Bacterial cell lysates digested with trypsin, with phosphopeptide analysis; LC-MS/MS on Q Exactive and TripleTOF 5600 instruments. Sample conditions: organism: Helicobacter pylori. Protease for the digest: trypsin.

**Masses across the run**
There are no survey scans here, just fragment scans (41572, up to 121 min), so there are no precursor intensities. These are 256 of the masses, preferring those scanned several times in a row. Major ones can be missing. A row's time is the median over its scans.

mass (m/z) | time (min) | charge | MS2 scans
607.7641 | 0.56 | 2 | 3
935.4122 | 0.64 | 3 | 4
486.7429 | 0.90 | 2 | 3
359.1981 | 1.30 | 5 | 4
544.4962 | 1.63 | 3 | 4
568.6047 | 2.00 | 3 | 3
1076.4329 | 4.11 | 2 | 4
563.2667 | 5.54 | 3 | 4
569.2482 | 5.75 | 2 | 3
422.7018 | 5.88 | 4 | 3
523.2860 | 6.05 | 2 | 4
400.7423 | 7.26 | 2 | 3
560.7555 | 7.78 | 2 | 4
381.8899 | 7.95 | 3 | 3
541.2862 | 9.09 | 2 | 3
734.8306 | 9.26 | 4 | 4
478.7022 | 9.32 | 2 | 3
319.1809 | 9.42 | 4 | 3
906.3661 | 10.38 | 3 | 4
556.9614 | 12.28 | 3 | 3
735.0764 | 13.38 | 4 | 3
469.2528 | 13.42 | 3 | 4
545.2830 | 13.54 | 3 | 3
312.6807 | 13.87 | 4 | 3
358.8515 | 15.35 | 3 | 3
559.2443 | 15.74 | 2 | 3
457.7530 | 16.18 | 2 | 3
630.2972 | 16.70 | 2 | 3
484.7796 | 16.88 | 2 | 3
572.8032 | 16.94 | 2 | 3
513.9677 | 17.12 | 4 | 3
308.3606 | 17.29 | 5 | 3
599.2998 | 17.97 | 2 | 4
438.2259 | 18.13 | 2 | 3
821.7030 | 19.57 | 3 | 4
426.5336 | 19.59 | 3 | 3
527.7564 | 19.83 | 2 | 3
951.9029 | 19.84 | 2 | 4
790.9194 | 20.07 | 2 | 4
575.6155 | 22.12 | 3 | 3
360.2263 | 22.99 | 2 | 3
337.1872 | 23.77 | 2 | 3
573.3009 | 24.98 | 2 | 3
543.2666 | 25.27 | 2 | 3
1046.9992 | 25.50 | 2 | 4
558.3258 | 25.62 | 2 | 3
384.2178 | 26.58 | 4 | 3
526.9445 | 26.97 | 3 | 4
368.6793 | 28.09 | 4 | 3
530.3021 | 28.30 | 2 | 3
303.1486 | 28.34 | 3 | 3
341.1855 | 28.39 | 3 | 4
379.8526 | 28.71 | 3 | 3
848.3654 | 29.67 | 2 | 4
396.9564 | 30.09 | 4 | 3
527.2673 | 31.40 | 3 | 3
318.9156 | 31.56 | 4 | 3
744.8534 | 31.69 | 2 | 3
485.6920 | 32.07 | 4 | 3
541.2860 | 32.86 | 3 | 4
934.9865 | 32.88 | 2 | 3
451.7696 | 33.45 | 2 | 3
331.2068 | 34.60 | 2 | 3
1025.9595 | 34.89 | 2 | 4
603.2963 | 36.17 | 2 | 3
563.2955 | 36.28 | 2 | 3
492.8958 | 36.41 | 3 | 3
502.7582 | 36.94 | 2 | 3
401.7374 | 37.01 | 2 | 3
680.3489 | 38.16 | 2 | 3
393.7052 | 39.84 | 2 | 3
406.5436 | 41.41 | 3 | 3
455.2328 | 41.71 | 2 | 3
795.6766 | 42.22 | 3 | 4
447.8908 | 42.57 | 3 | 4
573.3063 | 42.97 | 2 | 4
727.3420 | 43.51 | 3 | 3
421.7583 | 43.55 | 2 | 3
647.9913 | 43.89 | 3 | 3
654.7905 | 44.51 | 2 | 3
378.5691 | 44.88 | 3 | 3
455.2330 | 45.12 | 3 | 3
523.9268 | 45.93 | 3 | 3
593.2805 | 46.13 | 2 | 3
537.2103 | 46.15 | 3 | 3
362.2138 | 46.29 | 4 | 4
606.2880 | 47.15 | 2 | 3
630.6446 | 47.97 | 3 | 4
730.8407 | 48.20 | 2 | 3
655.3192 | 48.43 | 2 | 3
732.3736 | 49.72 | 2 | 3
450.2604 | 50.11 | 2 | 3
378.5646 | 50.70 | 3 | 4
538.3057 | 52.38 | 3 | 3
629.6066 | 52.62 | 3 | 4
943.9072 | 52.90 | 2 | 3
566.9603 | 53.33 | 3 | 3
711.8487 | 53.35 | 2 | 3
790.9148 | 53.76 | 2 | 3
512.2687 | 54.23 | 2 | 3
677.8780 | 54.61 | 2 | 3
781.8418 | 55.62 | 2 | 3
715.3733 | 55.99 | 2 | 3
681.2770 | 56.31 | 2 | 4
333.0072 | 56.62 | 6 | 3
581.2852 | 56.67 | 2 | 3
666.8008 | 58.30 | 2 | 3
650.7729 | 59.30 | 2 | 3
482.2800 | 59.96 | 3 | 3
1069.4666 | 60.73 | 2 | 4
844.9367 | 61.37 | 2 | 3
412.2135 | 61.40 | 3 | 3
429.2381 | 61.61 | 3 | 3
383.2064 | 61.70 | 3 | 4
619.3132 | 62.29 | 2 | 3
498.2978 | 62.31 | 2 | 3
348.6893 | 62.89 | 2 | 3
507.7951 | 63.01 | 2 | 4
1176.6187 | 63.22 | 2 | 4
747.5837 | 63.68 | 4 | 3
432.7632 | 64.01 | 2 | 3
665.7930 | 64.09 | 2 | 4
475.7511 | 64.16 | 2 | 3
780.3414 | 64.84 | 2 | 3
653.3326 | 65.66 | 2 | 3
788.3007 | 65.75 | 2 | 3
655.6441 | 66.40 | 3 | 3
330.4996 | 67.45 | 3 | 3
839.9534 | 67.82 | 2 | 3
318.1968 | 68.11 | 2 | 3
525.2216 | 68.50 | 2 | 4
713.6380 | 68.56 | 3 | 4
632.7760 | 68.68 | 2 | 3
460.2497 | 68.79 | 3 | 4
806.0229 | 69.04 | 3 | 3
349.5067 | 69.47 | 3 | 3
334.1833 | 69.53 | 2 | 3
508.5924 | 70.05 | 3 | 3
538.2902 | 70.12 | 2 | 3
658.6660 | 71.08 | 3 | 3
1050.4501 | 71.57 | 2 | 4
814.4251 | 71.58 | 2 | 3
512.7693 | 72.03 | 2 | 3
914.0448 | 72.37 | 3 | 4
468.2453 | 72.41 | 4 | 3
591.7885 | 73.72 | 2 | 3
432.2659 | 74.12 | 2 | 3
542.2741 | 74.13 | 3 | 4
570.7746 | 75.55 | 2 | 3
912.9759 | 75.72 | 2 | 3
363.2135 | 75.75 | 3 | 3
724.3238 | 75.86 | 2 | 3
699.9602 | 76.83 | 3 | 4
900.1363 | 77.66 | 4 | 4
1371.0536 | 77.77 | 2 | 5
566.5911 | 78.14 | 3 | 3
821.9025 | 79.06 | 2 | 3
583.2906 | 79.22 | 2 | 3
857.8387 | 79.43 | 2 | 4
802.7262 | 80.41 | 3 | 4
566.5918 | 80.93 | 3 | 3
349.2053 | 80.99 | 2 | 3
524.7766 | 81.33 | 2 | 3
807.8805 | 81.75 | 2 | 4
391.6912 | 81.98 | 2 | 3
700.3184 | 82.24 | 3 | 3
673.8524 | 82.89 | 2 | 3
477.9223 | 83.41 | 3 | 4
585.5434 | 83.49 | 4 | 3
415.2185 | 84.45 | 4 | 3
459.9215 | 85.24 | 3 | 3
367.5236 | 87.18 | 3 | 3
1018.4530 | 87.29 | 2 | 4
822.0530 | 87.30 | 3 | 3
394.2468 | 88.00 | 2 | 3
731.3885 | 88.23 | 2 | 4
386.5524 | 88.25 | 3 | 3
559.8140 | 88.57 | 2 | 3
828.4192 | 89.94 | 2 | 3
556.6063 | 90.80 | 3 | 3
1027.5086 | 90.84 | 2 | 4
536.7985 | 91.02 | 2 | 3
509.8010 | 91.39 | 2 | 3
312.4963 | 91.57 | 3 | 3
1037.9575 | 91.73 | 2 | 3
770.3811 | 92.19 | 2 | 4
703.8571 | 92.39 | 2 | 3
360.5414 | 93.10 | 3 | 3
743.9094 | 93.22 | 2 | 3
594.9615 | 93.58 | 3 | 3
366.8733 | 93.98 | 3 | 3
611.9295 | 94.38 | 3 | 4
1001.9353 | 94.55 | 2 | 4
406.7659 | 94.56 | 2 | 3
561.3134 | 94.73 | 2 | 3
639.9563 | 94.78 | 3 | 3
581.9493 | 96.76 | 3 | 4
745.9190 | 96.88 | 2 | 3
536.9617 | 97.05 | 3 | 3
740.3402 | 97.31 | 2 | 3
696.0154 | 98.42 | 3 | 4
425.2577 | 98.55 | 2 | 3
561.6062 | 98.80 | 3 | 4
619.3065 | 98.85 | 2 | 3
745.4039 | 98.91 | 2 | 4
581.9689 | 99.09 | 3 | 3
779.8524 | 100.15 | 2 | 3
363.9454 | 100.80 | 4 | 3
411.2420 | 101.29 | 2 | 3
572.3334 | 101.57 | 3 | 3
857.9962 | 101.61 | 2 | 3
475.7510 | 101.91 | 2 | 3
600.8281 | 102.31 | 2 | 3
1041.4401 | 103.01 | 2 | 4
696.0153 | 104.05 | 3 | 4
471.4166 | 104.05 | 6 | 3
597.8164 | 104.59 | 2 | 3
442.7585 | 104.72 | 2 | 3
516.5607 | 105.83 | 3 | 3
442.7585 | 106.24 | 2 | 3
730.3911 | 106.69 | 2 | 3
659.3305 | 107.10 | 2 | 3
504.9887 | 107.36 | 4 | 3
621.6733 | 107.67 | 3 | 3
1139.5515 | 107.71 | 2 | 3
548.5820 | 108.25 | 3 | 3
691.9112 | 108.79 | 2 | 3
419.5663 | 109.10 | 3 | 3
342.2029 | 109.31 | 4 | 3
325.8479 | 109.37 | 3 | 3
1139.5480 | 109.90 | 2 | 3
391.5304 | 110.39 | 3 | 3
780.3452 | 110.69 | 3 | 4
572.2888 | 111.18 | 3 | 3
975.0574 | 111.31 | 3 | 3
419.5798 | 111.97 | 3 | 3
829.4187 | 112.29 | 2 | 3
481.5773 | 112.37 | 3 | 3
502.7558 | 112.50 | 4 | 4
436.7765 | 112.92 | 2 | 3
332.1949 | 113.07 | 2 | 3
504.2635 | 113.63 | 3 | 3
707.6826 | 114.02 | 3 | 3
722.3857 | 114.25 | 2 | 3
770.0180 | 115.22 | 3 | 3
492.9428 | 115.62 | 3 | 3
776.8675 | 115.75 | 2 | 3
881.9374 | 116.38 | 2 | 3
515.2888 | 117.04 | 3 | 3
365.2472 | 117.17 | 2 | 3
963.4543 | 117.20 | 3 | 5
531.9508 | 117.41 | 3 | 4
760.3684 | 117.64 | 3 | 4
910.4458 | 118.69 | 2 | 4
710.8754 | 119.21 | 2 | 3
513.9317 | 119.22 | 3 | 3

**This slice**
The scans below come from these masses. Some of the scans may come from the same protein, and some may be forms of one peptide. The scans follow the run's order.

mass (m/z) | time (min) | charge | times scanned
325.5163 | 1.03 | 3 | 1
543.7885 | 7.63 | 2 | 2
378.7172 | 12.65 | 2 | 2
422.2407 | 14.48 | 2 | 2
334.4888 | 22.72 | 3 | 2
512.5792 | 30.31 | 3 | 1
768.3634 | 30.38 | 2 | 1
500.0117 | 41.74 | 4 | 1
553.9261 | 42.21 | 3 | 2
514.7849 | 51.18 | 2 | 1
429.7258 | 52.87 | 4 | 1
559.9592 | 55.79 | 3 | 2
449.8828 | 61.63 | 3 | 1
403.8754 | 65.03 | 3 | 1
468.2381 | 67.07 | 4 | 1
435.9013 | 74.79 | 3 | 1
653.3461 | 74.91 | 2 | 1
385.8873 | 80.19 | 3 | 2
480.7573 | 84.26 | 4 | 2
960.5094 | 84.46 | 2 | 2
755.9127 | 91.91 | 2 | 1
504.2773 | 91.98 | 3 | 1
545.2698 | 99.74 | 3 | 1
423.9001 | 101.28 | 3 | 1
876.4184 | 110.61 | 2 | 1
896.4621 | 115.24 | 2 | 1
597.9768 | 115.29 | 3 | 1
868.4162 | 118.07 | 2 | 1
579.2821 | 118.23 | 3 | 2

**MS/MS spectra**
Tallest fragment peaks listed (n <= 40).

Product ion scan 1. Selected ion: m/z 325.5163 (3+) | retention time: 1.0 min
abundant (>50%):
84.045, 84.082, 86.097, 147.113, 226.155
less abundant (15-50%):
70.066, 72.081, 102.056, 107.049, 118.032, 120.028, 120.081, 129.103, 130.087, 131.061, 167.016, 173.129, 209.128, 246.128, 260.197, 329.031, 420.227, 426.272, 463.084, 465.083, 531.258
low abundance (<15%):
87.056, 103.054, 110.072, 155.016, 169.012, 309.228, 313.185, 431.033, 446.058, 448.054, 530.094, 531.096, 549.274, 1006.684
Assignment: KPSLEC[Carbamidomethyl]LK
How sure: 99%
Peak labels:
Imm-P: 70.066
Imm-E-H2O: 84.045
Imm-K-NH3: 84.082
Imm-L/I: 86.097
Imm-E: 102.056
y1-H2O: 129.103
y1-NH3: 130.087
y1: 147.113
b2-NH3: 209.128
b2: 226.155
y2: 260.197
b3: 313.185
y3: 420.227
b4: 426.272
y4-H2O: 531.258
y4: 549.274

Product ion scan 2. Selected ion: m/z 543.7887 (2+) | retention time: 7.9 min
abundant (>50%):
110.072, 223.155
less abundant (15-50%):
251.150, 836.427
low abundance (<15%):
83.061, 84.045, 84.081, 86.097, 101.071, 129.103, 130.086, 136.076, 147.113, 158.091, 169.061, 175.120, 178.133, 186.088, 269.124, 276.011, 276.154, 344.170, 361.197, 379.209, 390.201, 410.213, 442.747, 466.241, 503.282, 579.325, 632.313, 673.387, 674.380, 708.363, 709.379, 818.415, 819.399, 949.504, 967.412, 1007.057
Assignment: HIQELGYAR
How sure: 99%
Peak labels:
Imm-E-H2O: 84.045
Imm-L/I: 86.097
Imm-Q: 101.071
Imm-H: 110.072
Imm-Y: 136.076
y1-NH3: 158.091
y1: 175.120
a2: 223.155
b2: 251.150
b3-H2O: 361.197
b3: 379.209
y4: 466.241
y5: 579.325
y6: 708.363
y7-H2O: 818.415
y7-NH3: 819.399
y7: 836.427
y8: 949.504

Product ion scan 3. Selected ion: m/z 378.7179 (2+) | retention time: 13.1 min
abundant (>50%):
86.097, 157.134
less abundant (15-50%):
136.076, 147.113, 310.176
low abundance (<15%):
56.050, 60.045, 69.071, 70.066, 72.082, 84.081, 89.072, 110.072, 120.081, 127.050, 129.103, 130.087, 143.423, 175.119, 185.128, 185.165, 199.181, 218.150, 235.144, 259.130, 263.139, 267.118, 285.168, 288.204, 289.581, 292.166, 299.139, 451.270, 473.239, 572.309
Assignment: none found

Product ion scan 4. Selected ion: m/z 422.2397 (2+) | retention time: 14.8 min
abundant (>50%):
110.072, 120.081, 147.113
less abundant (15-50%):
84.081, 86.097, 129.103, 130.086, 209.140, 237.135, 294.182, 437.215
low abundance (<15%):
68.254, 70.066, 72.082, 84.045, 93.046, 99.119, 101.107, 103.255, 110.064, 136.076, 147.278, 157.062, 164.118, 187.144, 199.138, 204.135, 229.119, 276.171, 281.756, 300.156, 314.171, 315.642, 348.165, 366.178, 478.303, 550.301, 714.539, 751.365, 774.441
Assignment: HVEALFK
How sure: 98%
Peak labels:
Imm-V: 72.082
Imm-E-H2O: 84.045
Imm-K-NH3: 84.081
Imm-L/I: 86.097
Imm-K: 101.107
Imm-H: 110.072
Imm-F: 120.081
y1-H2O: 129.103
y1-NH3: 130.086
y1: 147.113
a2: 209.140
internal VE: 229.119
b2: 237.135
y2-H2O: 276.171
y2: 294.182
internal VEA: 300.156
internal EAL: 314.171
b3-H2O: 348.165
b3: 366.178
b4: 437.215
y4: 478.303
b5: 550.301

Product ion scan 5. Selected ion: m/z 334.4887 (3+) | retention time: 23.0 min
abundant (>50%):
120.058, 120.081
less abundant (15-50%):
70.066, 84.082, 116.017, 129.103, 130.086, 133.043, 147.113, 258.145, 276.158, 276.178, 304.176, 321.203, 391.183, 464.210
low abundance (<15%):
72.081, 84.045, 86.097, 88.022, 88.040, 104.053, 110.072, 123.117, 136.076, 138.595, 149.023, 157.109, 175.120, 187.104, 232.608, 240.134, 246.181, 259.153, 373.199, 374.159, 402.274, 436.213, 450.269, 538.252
Assignment: RFC[Carbamidomethyl]FDEK
How sure: 99%
Peak labels:
Imm-E-H2O: 84.045
Imm-K-NH3: 84.082
Imm-D: 88.040
Imm-F: 120.081
y1-H2O: 129.103
y1-NH3: 130.086
Imm-C(cam): 133.043
y1: 147.113
b3^2+: 232.608
y2-H2O: 258.145
y2: 276.158
a2: 276.178
b2: 304.176
y3-NH3: 374.159
y3: 391.183
a3: 436.213
b3: 464.210
y4: 538.252

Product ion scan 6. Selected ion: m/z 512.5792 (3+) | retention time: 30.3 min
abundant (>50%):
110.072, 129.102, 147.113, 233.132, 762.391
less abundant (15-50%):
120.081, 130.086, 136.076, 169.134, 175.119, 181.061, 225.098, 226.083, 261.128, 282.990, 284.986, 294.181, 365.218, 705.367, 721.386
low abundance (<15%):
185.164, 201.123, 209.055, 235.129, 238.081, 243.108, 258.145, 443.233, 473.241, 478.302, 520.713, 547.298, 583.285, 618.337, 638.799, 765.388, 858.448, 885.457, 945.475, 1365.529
Assignment: QNQGYSHNEIAFK
How sure: 99%
Peak labels:
Imm-H: 110.072
Imm-F: 120.081
y1-H2O: 129.102
y1-NH3: 130.086
Imm-Y: 136.076
y1: 147.113
b2-H2O: 225.098
b2-NH3: 226.083
b2: 243.108
y2: 294.181
y3: 365.218
y8^2+: 473.241
y4: 478.302
b9-H2O^2+: 520.713
y10^2+: 583.285
y11-NH3^2+: 638.799
y6: 721.386
y7: 858.448
y8: 945.475
Probable second peptide in the scan: M[Oxidation]LGSAQMIR, 2+, precursor 511.76. Ions: y1 175.119, b2 261.128, y4 547.298, y5 618.337, y6 705.367, y7 762.391

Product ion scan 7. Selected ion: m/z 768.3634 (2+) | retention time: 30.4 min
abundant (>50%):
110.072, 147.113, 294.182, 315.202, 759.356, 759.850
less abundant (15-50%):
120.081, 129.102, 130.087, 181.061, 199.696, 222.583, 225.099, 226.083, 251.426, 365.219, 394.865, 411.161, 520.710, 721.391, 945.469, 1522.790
The same neutral mass as scan 6, at another charge and at about the same time. The peaks in common include that scan's y1, y2, y3 and y6.
Assignment: QNQGYSHNEIAFK
How sure: 90%
Peak labels:
Imm-H: 110.072
Imm-F: 120.081
y1-H2O: 129.102
y1-NH3: 130.087
y1: 147.113
b2-H2O: 225.099
b2-NH3: 226.083
y2: 294.182
y3: 365.219
b4-NH3: 411.161
b9-H2O^2+: 520.710
y6: 721.391
p-H2O^2+: 759.356
p-NH3^2+: 759.850

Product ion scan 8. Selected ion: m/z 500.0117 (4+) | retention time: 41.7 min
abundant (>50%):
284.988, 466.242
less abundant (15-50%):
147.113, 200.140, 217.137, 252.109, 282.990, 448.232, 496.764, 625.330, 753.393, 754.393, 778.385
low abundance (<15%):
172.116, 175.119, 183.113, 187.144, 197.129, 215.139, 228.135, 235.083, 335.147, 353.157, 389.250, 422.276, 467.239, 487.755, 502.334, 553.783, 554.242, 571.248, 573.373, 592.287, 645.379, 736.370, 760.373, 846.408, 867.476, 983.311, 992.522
Assignment: NHTLPTNINPSDRDFKK
How sure: 99%
Peak labels:
y1: 147.113
b2-NH3: 235.083
b2: 252.109
b3-H2O: 335.147
b3: 353.157
y3: 422.276
y7^2+: 448.232
b4: 466.242
y8-H2O^2+: 487.755
y8^2+: 496.764
y9^2+: 553.783
internal PSDRD: 571.248
b7-H2O: 760.373
b7: 778.385
y8: 992.522

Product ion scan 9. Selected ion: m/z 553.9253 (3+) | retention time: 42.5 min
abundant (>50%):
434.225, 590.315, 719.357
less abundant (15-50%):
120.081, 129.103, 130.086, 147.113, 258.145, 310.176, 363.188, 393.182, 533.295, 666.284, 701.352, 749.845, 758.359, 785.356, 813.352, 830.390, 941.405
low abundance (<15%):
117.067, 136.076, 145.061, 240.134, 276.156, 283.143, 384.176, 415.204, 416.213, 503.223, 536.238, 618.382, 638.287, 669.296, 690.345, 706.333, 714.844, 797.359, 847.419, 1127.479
Assignment: GSSDRYFQEGVASEK
How sure: 99%
Peak labels:
a2: 117.067
Imm-F: 120.081
y1-H2O: 129.103
y1-NH3: 130.086
Imm-Y: 136.076
b2: 145.061
y1: 147.113
y2-H2O: 258.145
y2: 276.156
y3: 363.188
y8-H2O^2+: 415.204
y4-H2O: 416.213
y4: 434.225
b5: 503.223
y5: 533.295
y6: 590.315
a6: 638.287
b6: 666.284
y7-H2O: 701.352
y12-NH3^2+: 706.333
y12^2+: 714.844
y7: 719.357
y13-NH3^2+: 749.845
y13^2+: 758.359
a7: 785.356
b7: 813.352
y8-NH3: 830.390
y8: 847.419
b8: 941.405
b10: 1127.479

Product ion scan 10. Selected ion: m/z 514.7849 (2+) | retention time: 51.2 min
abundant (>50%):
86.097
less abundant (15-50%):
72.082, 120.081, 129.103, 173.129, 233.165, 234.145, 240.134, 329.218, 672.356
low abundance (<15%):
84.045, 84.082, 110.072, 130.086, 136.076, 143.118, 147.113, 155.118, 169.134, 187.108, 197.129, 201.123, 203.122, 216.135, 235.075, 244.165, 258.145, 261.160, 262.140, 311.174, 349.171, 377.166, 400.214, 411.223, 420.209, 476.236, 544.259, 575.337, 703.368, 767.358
Assignment: ISGVPVVDDK
How sure: 99%
Peak labels:
Imm-V: 72.082
Imm-K-NH3: 84.082
Imm-L/I: 86.097
y1-H2O: 129.103
y1-NH3: 130.086
y1: 147.113
internal VP-CO: 169.134
a2: 173.129
internal VP: 197.129
b2: 201.123
b3-H2O: 240.134
b3: 258.145
y2: 262.140
y3: 377.166
internal PVVD: 411.223
y4: 476.236
y6: 672.356

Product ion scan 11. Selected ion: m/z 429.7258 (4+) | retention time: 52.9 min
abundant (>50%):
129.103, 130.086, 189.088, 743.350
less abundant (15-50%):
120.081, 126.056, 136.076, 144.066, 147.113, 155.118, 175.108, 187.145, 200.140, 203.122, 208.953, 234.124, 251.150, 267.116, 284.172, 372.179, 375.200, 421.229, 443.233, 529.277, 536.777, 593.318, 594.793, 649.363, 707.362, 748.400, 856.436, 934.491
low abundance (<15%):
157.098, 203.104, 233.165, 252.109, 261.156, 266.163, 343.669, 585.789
Assignment: DTTTLLHNINATHHK
How sure: 99%
Peak labels:
y1-H2O: 129.103
y1-NH3: 130.086
y1: 147.113
a2: 189.088
y2-H2O: 266.163
y2: 284.172
y3: 421.229
y5: 593.318
y11^2+: 649.363
y6: 707.362
y8: 934.491

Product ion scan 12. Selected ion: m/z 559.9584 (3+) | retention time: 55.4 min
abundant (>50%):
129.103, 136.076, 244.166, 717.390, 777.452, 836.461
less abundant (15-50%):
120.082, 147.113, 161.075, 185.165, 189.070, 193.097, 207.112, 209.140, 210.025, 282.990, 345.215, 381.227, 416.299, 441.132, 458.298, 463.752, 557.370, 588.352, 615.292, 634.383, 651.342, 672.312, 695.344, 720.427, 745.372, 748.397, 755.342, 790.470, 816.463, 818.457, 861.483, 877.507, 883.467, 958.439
Assignment: AYSHGVGTQGYVITPK
How sure: 99%
Peak labels:
y1-H2O: 129.103
Imm-Y: 136.076
y1: 147.113
a2: 207.112
y2: 244.166
y3: 345.215
y4: 458.298
y5: 557.370
b6: 615.292
b7: 672.312
y6: 720.427
b8-H2O: 755.342
y7: 777.452
b10: 958.439
Probable second peptide in the scan: KIQQSYLVEGDLRK, 3+, precursor 559.65. Ions: y3 416.299, y5 588.352, y6 717.390, b6 748.397, y7 816.463, b7 861.483

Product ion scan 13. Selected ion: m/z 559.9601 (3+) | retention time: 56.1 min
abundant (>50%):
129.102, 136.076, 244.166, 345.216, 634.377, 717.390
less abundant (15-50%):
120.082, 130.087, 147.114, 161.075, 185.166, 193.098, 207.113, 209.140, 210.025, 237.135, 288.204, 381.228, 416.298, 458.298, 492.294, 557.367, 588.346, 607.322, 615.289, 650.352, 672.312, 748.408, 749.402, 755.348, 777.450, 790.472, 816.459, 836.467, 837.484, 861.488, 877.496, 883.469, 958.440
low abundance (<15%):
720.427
Same precursor as scan 12. Shared peaks include that scan's b10, y1, y2, y3, y4, y5, y6 and y7.
Assignment: AYSHGVGTQGYVITPK
How sure: 99%
Peak labels:
y1-H2O: 129.102
y1-NH3: 130.087
Imm-Y: 136.076
y1: 147.114
a2: 207.113
y2: 244.166
y3: 345.216
y4: 458.298
y5: 557.367
b6: 615.289
b7: 672.312
y6: 720.427
b8-H2O: 755.348
y7: 777.450
b10: 958.440
Probable second peptide in the scan: KIQQSYLVEGDLRK, 3+, precursor 559.65. Ions: y3 416.298, y5 588.346, y6 717.390, y7 816.459, b7 861.488

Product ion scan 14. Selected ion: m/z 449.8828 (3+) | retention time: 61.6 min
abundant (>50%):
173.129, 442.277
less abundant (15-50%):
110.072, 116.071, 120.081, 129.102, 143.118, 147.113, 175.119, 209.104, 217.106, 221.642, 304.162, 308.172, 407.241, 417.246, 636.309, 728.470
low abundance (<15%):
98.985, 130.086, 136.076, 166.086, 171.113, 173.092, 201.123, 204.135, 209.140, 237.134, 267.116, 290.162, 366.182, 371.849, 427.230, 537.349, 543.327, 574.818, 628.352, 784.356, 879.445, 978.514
Assignment: VAHVFDDM[Oxidation]LER
How sure: 99%
Peak labels:
Imm-H: 110.072
Imm-F: 120.081
a2: 143.118
b2: 171.113
y1: 175.119
b3-H2O: 290.162
y2: 304.162
b3: 308.172
b4: 407.241
y3: 417.246
b7: 784.356

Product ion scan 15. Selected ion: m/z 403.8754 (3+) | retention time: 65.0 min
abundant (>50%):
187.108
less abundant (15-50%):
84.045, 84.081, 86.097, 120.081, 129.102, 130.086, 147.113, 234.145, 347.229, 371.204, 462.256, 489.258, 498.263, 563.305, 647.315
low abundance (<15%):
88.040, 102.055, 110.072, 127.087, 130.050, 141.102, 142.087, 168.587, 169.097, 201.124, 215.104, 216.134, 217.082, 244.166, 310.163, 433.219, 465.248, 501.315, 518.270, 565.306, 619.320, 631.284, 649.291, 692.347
Assignment: DVRFETDLSK
How sure: 99%
Peak labels:
Imm-E-H2O: 84.045
Imm-K-NH3: 84.081
Imm-L/I: 86.097
a1: 88.040
Imm-E: 102.055
Imm-F: 120.081
y1-H2O: 129.102
y1-NH3: 130.086
y1: 147.113
a2: 187.108
internal LS: 201.124
b2: 215.104
y2-H2O: 216.134
internal TD: 217.082
y2: 234.145
y3: 347.229
b3: 371.204
internal RFE: 433.219
y4: 462.256
y8-H2O^2+: 489.258
y8^2+: 498.263
b4: 518.270
y5: 563.305
a5: 619.320
b5: 647.315
y6: 692.347

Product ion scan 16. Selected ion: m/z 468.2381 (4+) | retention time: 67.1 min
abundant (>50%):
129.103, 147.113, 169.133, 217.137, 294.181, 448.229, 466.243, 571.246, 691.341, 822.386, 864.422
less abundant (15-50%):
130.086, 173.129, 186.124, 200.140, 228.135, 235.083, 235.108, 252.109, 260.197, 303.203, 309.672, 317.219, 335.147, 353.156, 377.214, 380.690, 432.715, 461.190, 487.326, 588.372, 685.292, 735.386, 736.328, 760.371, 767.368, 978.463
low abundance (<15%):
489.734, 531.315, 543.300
Assignment: NHTLPTNINPSDRDFK picked at isotope +1
How sure: 99%
Peak labels:
y1-H2O: 129.103
y1-NH3: 130.086
y1: 147.113
internal NI-CO: 200.140
internal NI: 228.135
b2-NH3: 235.083
b2: 252.109
y2: 294.181
b3-H2O: 335.147
b3: 353.156
b7-H2O^2+: 380.690
y7^2+: 432.715
b4-H2O: 448.229
b4: 466.243
y8^2+: 489.734
internal PSDRD: 571.246
b7-H2O: 760.371
y6: 767.368
y7: 864.422
y8: 978.463

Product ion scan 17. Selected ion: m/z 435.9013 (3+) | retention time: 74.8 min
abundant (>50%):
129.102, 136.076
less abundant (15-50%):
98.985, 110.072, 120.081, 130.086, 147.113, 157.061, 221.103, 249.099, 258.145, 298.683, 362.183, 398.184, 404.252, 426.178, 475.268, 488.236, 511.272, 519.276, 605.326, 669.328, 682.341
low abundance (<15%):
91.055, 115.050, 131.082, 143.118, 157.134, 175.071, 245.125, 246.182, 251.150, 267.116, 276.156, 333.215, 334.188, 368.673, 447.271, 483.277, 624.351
Assignment: LM[Oxidation]HLLYDASVK
How sure: 99%
Peak labels:
Imm-H: 110.072
y1-H2O: 129.102
y1-NH3: 130.086
Imm-Y: 136.076
y1: 147.113
y2: 246.182
internal HL: 251.150
internal ASV: 258.145
y3: 333.215
b3-CH4SO: 334.188
b3: 398.184
y4: 404.252
b4-CH4SO: 447.271
a4: 483.277
b4: 511.272
y5: 519.276
b5: 624.351
y6: 682.341

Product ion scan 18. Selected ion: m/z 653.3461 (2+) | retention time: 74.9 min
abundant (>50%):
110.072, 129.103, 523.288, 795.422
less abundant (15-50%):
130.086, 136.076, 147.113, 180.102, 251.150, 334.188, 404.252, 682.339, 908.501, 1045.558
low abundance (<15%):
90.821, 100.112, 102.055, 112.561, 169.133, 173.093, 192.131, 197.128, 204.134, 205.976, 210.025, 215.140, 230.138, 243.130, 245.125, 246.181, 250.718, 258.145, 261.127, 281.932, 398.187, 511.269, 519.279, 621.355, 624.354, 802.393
Same neutral mass as scan 17, at another charge and at about the same time. Recurring here: that scan's b3, b4, b5, y1, y2, y4, y5 and y6.
Assignment: LM[Oxidation]HLLYDASVK
How sure: 99%
Peak labels:
Imm-H: 110.072
y1-H2O: 129.103
y1-NH3: 130.086
Imm-Y: 136.076
y1: 147.113
b2-CH4SO: 197.128
y2: 246.181
internal HL: 251.150
internal ASV: 258.145
b2: 261.127
b3-CH4SO: 334.188
b3: 398.187
y4: 404.252
b4: 511.269
y5: 519.279
y9^2+: 523.288
b5: 624.354
y6: 682.339
y7: 795.422
y8: 908.501
y9: 1045.558

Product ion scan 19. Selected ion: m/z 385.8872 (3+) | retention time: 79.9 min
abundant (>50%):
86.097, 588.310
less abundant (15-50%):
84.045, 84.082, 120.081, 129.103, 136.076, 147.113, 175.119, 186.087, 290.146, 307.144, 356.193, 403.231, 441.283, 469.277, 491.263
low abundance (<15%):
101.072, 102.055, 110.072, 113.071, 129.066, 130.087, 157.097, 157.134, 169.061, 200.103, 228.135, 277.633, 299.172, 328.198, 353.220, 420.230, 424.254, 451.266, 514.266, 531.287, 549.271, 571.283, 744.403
Assignment: VGAAIGVGQLDR
How sure: 99%
Peak labels:
Imm-Q-NH3: 84.045
Imm-L/I: 86.097
Imm-Q: 101.072
internal GA: 129.066
a2: 129.103
b2: 157.097
y1: 175.119
internal GQ: 186.087
internal GAA: 200.103
b3: 228.135
y2: 290.146
b4: 299.172
y3: 403.231
a6: 441.283
b6-H2O: 451.266
b6: 469.277
y4-NH3: 514.266
y4: 531.287
y5-NH3: 571.283
y5: 588.310
y7: 744.403

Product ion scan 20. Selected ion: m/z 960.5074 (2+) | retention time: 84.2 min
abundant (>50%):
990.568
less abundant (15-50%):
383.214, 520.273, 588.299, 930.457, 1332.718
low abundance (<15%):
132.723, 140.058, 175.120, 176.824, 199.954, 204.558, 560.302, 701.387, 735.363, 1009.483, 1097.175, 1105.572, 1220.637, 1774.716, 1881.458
Assignment: KSESGVINDPIFIHAHR
How sure: 90%
Peak labels:
y1: 175.120
y3: 383.214
y4: 520.273
a6: 560.302
b6: 588.299
b7: 701.387
b9: 930.457
y8: 990.568
b10-H2O: 1009.483
y9: 1105.572
y11: 1332.718

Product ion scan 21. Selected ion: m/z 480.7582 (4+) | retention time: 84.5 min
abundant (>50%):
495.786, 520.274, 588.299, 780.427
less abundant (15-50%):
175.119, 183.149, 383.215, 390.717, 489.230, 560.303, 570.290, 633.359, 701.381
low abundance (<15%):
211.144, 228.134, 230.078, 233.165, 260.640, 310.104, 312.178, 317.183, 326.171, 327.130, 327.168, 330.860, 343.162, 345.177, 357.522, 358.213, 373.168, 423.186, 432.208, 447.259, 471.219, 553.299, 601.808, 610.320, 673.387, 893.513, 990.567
Same neutral mass as scan 20, at another charge and at about the same time. Recurring here: scan 20's b6, b7, y1, y3, y4 and y8.
Assignment: KSESGVINDPIFIHAHR
How sure: 99%
Peak labels:
y1: 175.119
internal PI-CO: 183.149
internal PI: 211.144
internal IN: 228.134
internal ND: 230.078
y4^2+: 260.640
y2: 312.178
y5^2+: 317.183
internal DPI: 326.171
internal NDP: 327.130
b3-H2O: 327.168
y8^3+: 330.860
internal IND: 343.162
b3: 345.177
internal PIF: 358.213
y3: 383.215
y6^2+: 390.717
b4: 432.208
y7^2+: 447.259
b5-H2O: 471.219
b5: 489.230
y8^2+: 495.786
y4: 520.274
y9^2+: 553.299
a6: 560.303
b6-H2O: 570.290
b6: 588.299
y10-NH3^2+: 601.808
y10^2+: 610.320
y5: 633.359
a7: 673.387
b7: 701.381
y6: 780.427
y7: 893.513
y8: 990.567

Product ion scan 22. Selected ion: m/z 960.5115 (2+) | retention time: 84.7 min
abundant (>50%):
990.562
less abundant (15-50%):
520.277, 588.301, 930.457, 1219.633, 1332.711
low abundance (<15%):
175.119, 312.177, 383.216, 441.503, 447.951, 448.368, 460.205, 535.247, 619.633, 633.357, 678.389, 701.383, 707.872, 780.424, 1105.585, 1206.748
Same neutral mass as scan 21, in a different charge state and at about the same time. Shared peaks include that scan's b7, y1, y2, y3, y4, y5, y6 and y8.
Assignment: KSESGVINDPIFIHAHR
How sure: 99%
Peak labels:
y1: 175.119
y2: 312.177
y3: 383.216
y4: 520.277
b6: 588.301
y5: 633.357
b7: 701.383
y12-NH3^2+: 707.872
y6: 780.424
b9: 930.457
y8: 990.562
y9: 1105.585
y10: 1219.633
y11: 1332.711

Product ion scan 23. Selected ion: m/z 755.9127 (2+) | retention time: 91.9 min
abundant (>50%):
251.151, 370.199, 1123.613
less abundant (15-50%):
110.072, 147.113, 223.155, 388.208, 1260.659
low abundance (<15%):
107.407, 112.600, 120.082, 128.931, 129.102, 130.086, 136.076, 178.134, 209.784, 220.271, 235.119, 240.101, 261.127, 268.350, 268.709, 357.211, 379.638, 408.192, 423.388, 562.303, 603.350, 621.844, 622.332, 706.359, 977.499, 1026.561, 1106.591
Assignment: HLHPYFITQNIK
How sure: 90%
Peak labels:
Imm-H: 110.072
Imm-F: 120.082
y1-H2O: 129.102
y1-NH3: 130.086
Imm-Y: 136.076
y1: 147.113
a2: 223.155
internal HP: 235.119
b2: 251.151
y3-NH3: 357.211
b3-H2O: 370.199
b3: 388.208
internal PYF: 408.192
y9^2+: 562.303
y5: 603.350
y10-H2O^2+: 621.844
y10-NH3^2+: 622.332
y8: 1026.561
y9-NH3: 1106.591
y9: 1123.613
y10: 1260.659

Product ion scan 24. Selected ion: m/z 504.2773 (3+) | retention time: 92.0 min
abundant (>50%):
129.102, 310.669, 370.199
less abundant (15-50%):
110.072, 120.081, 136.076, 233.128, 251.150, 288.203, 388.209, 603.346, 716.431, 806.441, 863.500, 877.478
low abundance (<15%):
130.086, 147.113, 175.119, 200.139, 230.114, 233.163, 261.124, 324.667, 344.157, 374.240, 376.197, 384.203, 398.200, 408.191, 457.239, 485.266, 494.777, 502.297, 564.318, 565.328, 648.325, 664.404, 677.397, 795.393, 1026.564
The same neutral mass as scan 23, at another charge and at about the same time. The peaks in common include scan 23's b2, b3, y1, y5 and y8.
Assignment: HLHPYFITQNIK
How sure: 99%
Peak labels:
Imm-H: 110.072
Imm-F: 120.081
y1-H2O: 129.102
y1-NH3: 130.086
Imm-Y: 136.076
y1: 147.113
internal TQ: 230.114
internal PY-CO: 233.128
b2: 251.150
internal PY: 261.124
b5^2+: 324.667
internal TQN: 344.157
b3-H2O: 370.199
y3: 374.240
b3: 388.209
b6^2+: 398.200
internal PYF: 408.191
internal ITQN: 457.239
b4: 485.266
y4: 502.297
y5: 603.346
b5: 648.325
y6: 716.431
b6: 795.393
y7: 863.500
y8: 1026.564
Probable second peptide in the scan: KAELFELR, 2+, precursor 503.29. Ions: y1 175.119, b2 200.139, y2 288.203, y4 564.318, y5 677.397, y6 806.441, y7 877.478

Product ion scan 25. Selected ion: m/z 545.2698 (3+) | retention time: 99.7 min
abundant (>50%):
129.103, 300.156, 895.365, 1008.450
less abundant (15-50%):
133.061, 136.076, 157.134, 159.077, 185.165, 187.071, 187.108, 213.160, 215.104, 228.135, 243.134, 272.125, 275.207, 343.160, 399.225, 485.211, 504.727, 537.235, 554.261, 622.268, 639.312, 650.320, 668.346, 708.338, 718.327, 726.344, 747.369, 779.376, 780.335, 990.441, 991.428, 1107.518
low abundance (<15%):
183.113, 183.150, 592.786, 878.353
Assignment: AGVDALVLDSAHGHSAN
How sure: 99%
Peak labels:
y1: 133.061
internal SA: 159.077
internal LV-CO: 185.165
y2-NH3: 187.071
internal VD-CO: 187.108
internal LV: 213.160
internal VD: 215.104
b3: 228.135
internal GVD: 272.125
internal DAL: 300.156
b4: 343.160
internal VDAL: 399.225
y5: 485.211
y10^2+: 504.727
y11^2+: 554.261
y6: 622.268
y8: 780.335
y9: 895.365
y10-H2O: 990.441
y10-NH3: 991.428
y10: 1008.450
y11: 1107.518

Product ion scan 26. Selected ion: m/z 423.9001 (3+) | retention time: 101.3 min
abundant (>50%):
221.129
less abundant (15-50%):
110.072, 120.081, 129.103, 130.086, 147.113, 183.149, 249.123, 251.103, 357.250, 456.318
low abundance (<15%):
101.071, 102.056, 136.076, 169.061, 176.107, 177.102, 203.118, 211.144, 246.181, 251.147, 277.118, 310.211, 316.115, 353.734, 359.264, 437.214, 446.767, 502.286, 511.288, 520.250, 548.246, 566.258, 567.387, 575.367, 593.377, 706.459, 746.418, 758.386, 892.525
Assignment: TFEGELHPLVK
How sure: 99%
Peak labels:
Imm-E: 102.056
Imm-H: 110.072
Imm-F: 120.081
y1-H2O: 129.103
y1-NH3: 130.086
y1: 147.113
internal PL-CO: 183.149
internal PL: 211.144
a2: 221.129
y2: 246.181
b2: 249.123
internal FE: 277.118
internal PLV: 310.211
internal EGE: 316.115
y6^2+: 353.734
y3: 359.264
internal GELH: 437.214
y8^2+: 446.767
y4: 456.318
y9-H2O^2+: 502.286
y9^2+: 511.288
y5: 593.377
y6: 706.459
y8: 892.525

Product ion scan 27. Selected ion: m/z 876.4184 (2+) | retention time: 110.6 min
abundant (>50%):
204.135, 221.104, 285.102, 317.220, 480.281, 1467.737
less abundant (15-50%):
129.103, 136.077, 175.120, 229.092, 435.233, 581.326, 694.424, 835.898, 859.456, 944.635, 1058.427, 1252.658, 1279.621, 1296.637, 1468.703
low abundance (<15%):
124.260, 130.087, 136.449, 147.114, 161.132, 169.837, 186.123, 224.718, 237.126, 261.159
Assignment: M[Oxidation]HSQNDSLEITYLGK
How sure: 99%
Peak labels:
y1-H2O: 129.103
y1-NH3: 130.087
Imm-Y: 136.077
y1: 147.114
y2-H2O: 186.123
y2: 204.135
b2-CH4SO: 221.104
b2: 285.102
y3: 317.220
y4: 480.281
y5: 581.326
y6: 694.424
b9: 1058.427
y11: 1252.658
y13: 1467.737

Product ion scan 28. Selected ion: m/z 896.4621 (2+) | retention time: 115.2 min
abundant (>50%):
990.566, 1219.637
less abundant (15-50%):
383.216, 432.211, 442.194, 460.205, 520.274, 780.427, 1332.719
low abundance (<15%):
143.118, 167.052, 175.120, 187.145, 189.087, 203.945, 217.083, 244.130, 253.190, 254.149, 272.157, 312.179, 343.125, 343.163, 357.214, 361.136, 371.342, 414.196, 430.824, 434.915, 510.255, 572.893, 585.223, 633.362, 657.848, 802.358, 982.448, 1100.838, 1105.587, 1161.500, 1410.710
Relative to scan 20, the neutral mass is about 128.09 Da lighter. Shared peaks include scan 20's y1, y3, y4, y8, y9 and y11. Shifted by that mass: that scan's b6 to 460.205 (b5 here), b9 to 802.358 (b8 here).
Assignment: SESGVINDPIFIHAHR
How sure: 99%
Peak labels:
y1: 175.120
a2: 189.087
b2: 217.083
internal SGV: 244.130
y2: 312.179
b4-H2O: 343.125
internal IND: 343.163
internal SGVI: 357.214
b4: 361.136
y3: 383.216
a5: 432.211
b5-H2O: 442.194
b5: 460.205
y4: 520.274
y5: 633.362
y6: 780.427
b8: 802.358
y8: 990.566
y9: 1105.587
y10: 1219.637
y11: 1332.719

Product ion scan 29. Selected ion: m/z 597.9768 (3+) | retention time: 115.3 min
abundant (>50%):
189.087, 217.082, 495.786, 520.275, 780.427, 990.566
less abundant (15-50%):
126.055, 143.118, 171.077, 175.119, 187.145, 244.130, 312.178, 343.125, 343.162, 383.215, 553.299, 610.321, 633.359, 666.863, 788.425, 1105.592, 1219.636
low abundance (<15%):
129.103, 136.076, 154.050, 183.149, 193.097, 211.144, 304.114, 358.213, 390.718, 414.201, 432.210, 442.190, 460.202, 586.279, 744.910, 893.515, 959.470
Same neutral mass as scan 28, in a different charge state and at about the same time. Recurring here: that scan's y2, y3, y4, y5, y6, y8, y9 and y10.
Assignment: SESGVINDPIFIHAHR
How sure: 99%
Peak labels:
y1: 175.119
internal PI-CO: 183.149
a2: 189.087
internal PI: 211.144
b2: 217.082
internal SGV: 244.130
b3: 304.114
y2: 312.178
b4-H2O: 343.125
internal IND: 343.162
internal PIF: 358.213
y3: 383.215
y6^2+: 390.718
a5: 432.210
b5-H2O: 442.190
b5: 460.202
y8^2+: 495.786
y4: 520.275
y9^2+: 553.299
y10^2+: 610.321
y5: 633.359
y11^2+: 666.863
y13^2+: 744.910
y6: 780.427
y14^2+: 788.425
y7: 893.515
y8: 990.566
y9: 1105.592
y10: 1219.636

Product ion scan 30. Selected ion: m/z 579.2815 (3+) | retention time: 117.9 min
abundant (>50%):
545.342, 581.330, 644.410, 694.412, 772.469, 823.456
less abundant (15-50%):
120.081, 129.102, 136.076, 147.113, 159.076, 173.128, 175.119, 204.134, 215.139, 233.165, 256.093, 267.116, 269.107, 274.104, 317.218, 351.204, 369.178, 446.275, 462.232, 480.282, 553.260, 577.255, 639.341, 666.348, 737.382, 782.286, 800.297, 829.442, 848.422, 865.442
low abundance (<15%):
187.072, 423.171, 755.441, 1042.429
Relative to scan 27, this peptide measures about 16.00 Da lighter. The peaks in common include that scan's y1, y2, y3, y4, y5 and y6. Moved by the same mass: scan 27's b2 to 269.107, b9 to 1042.429.
Assignment: MHSQNDSLEITYLGK
How sure: 99%
Peak labels:
y1-H2O: 129.102
Imm-Y: 136.076
y1: 147.113
y2: 204.134
b2: 269.107
y3: 317.218
y4: 480.282
y5: 581.330
y6: 694.412
b7-H2O: 782.286
b7: 800.297
y7: 823.456
b9: 1042.429

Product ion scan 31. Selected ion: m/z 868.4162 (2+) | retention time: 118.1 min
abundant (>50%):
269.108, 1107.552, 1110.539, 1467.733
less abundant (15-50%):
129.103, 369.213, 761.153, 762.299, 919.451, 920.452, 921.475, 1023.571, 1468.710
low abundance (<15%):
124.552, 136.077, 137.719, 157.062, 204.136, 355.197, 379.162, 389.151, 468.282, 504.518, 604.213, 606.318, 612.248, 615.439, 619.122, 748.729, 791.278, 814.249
Assignment: MHSQNDSLEITYLGK
How sure: 60%
Peak labels:
y1-H2O: 129.103
Imm-Y: 136.077
y2: 204.136
b2: 269.108
y9: 1023.571
y13: 1467.733

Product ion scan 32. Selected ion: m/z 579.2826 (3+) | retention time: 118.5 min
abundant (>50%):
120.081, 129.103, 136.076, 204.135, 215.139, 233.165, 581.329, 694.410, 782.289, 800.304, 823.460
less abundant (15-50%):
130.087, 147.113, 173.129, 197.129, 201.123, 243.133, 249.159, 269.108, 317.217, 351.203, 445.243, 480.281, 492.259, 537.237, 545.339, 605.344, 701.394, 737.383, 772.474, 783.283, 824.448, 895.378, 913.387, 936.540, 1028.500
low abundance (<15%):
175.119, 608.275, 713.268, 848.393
The same precursor as scan 30. The peaks in common include that scan's b7, y1, y2, y3, y4, y5, y6 and y7.
Assignment: MHSQNDSLEITYLGK
How sure: 99%
Peak labels:
y1-H2O: 129.103
y1-NH3: 130.087
Imm-Y: 136.076
y1: 147.113
internal SL-CO: 173.129
internal IT-H2O: 197.129
internal SL: 201.123
y2: 204.135
internal IT: 215.139
internal LE: 243.133
b2: 269.108
y3: 317.217
y4: 480.281
y5: 581.329
y6: 694.410
b6: 713.268
b7-H2O: 782.289
b7-NH3: 783.283
b7: 800.304
y7: 823.460
b8-H2O: 895.378
b8: 913.387
y8: 936.540

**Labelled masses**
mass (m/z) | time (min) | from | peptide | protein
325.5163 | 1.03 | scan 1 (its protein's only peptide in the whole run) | KPSLEC[Carbamidomethyl]LK | ispE (rests on one peptide)
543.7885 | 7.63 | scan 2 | HIQELGYAR | Glycosyltransferase family 25 protein (A0AAE7ARY0)
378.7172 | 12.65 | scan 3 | not assigned | -
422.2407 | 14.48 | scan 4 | HVEALFK | cmoA
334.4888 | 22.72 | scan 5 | RFC[Carbamidomethyl]FDEK | cmoA
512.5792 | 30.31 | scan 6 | QNQGYSHNEIAFK | cmoA
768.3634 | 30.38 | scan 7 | QNQGYSHNEIAFK | cmoA
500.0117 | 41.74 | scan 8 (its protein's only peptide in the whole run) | NHTLPTNINPSDRDFKK | trpC (rests on one peptide)
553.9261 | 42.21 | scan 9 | GSSDRYFQEGVASEK | guaB
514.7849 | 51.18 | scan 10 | ISGVPVVDDK | guaB
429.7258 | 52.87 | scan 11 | DTTTLLHNINATHHK | Glycosyltransferase family 25 protein (A0AAE7ARY0)
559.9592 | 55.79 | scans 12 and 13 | AYSHGVGTQGYVITPK | Glycosyltransferase family 25 protein (A0AAE7ARY0)
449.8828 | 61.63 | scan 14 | VAHVFDDM[Oxidation]LER | cmoA
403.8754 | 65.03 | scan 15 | DVRFETDLSK | guaB
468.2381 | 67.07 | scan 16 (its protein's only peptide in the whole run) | NHTLPTNINPSDRDFK picked at isotope +1 | trpC (rests on one peptide)
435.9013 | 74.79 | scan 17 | LM[Oxidation]HLLYDASVK | a variant or close relative of Glycosyltransferase family 25 protein (A0AAE7ARY0)
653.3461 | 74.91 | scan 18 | LM[Oxidation]HLLYDASVK | a variant or close relative of Glycosyltransferase family 25 protein (A0AAE7ARY0)
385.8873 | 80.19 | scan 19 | VGAAIGVGQLDR | guaB
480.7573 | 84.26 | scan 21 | KSESGVINDPIFIHAHR | guaB
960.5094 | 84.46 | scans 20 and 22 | KSESGVINDPIFIHAHR | guaB
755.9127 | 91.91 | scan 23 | HLHPYFITQNIK | Glycosyltransferase family 25 protein (A0AAE7ARY0)
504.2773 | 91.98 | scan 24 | HLHPYFITQNIK | Glycosyltransferase family 25 protein (A0AAE7ARY0)
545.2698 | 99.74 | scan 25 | AGVDALVLDSAHGHSAN | guaB
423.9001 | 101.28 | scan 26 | TFEGELHPLVK | Glycosyltransferase family 25 protein (A0AAE7ARY0)
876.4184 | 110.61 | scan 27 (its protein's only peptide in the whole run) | M[Oxidation]HSQNDSLEITYLGK | Uncharacterized protein (A0A0L0Q6R1) (rests on one peptide)
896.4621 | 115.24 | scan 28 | SESGVINDPIFIHAHR | guaB
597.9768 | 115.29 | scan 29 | SESGVINDPIFIHAHR | guaB
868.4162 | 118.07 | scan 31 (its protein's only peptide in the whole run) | MHSQNDSLEITYLGK (uncertain) | Uncharacterized protein (A0A0L0Q6R1), if the peptide is right (rests on one peptide)
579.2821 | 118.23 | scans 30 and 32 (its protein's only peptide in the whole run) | MHSQNDSLEITYLGK | Uncharacterized protein (A0A0L0Q6R1) (rests on one peptide)

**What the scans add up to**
- Scans 2, 11, 12, 13, 17, 18, 23, 24 and 26: 6 peptides of Glycosyltransferase family 25 protein (HK440_03470, A0AAE7ARY0) or of its close relatives.
- Scans 4, 5, 6, 7 and 14: 4 peptides of Carboxy-S-adenosyl-L-methionine synthase (cmoA, O25150). These scans cover residues 13-30, 186-198 and 225-231 of its 243 residues.
- Scans 8 and 16: 2 peptides of Multifunctional fusion protein (trpC, A0A2A6XH40). These scans cover residues 22-38 of its 452 residues.
- Scans 9, 10, 15, 19, 20, 21, 22, 25, 28 and 29: 7 peptides of Inosine-5'-monophosphate dehydrogenase (guaB, P56088). These scans cover residues 87-103, 117-126, 137-146, 218-229, 236-252 and 392-406 of its 481 residues.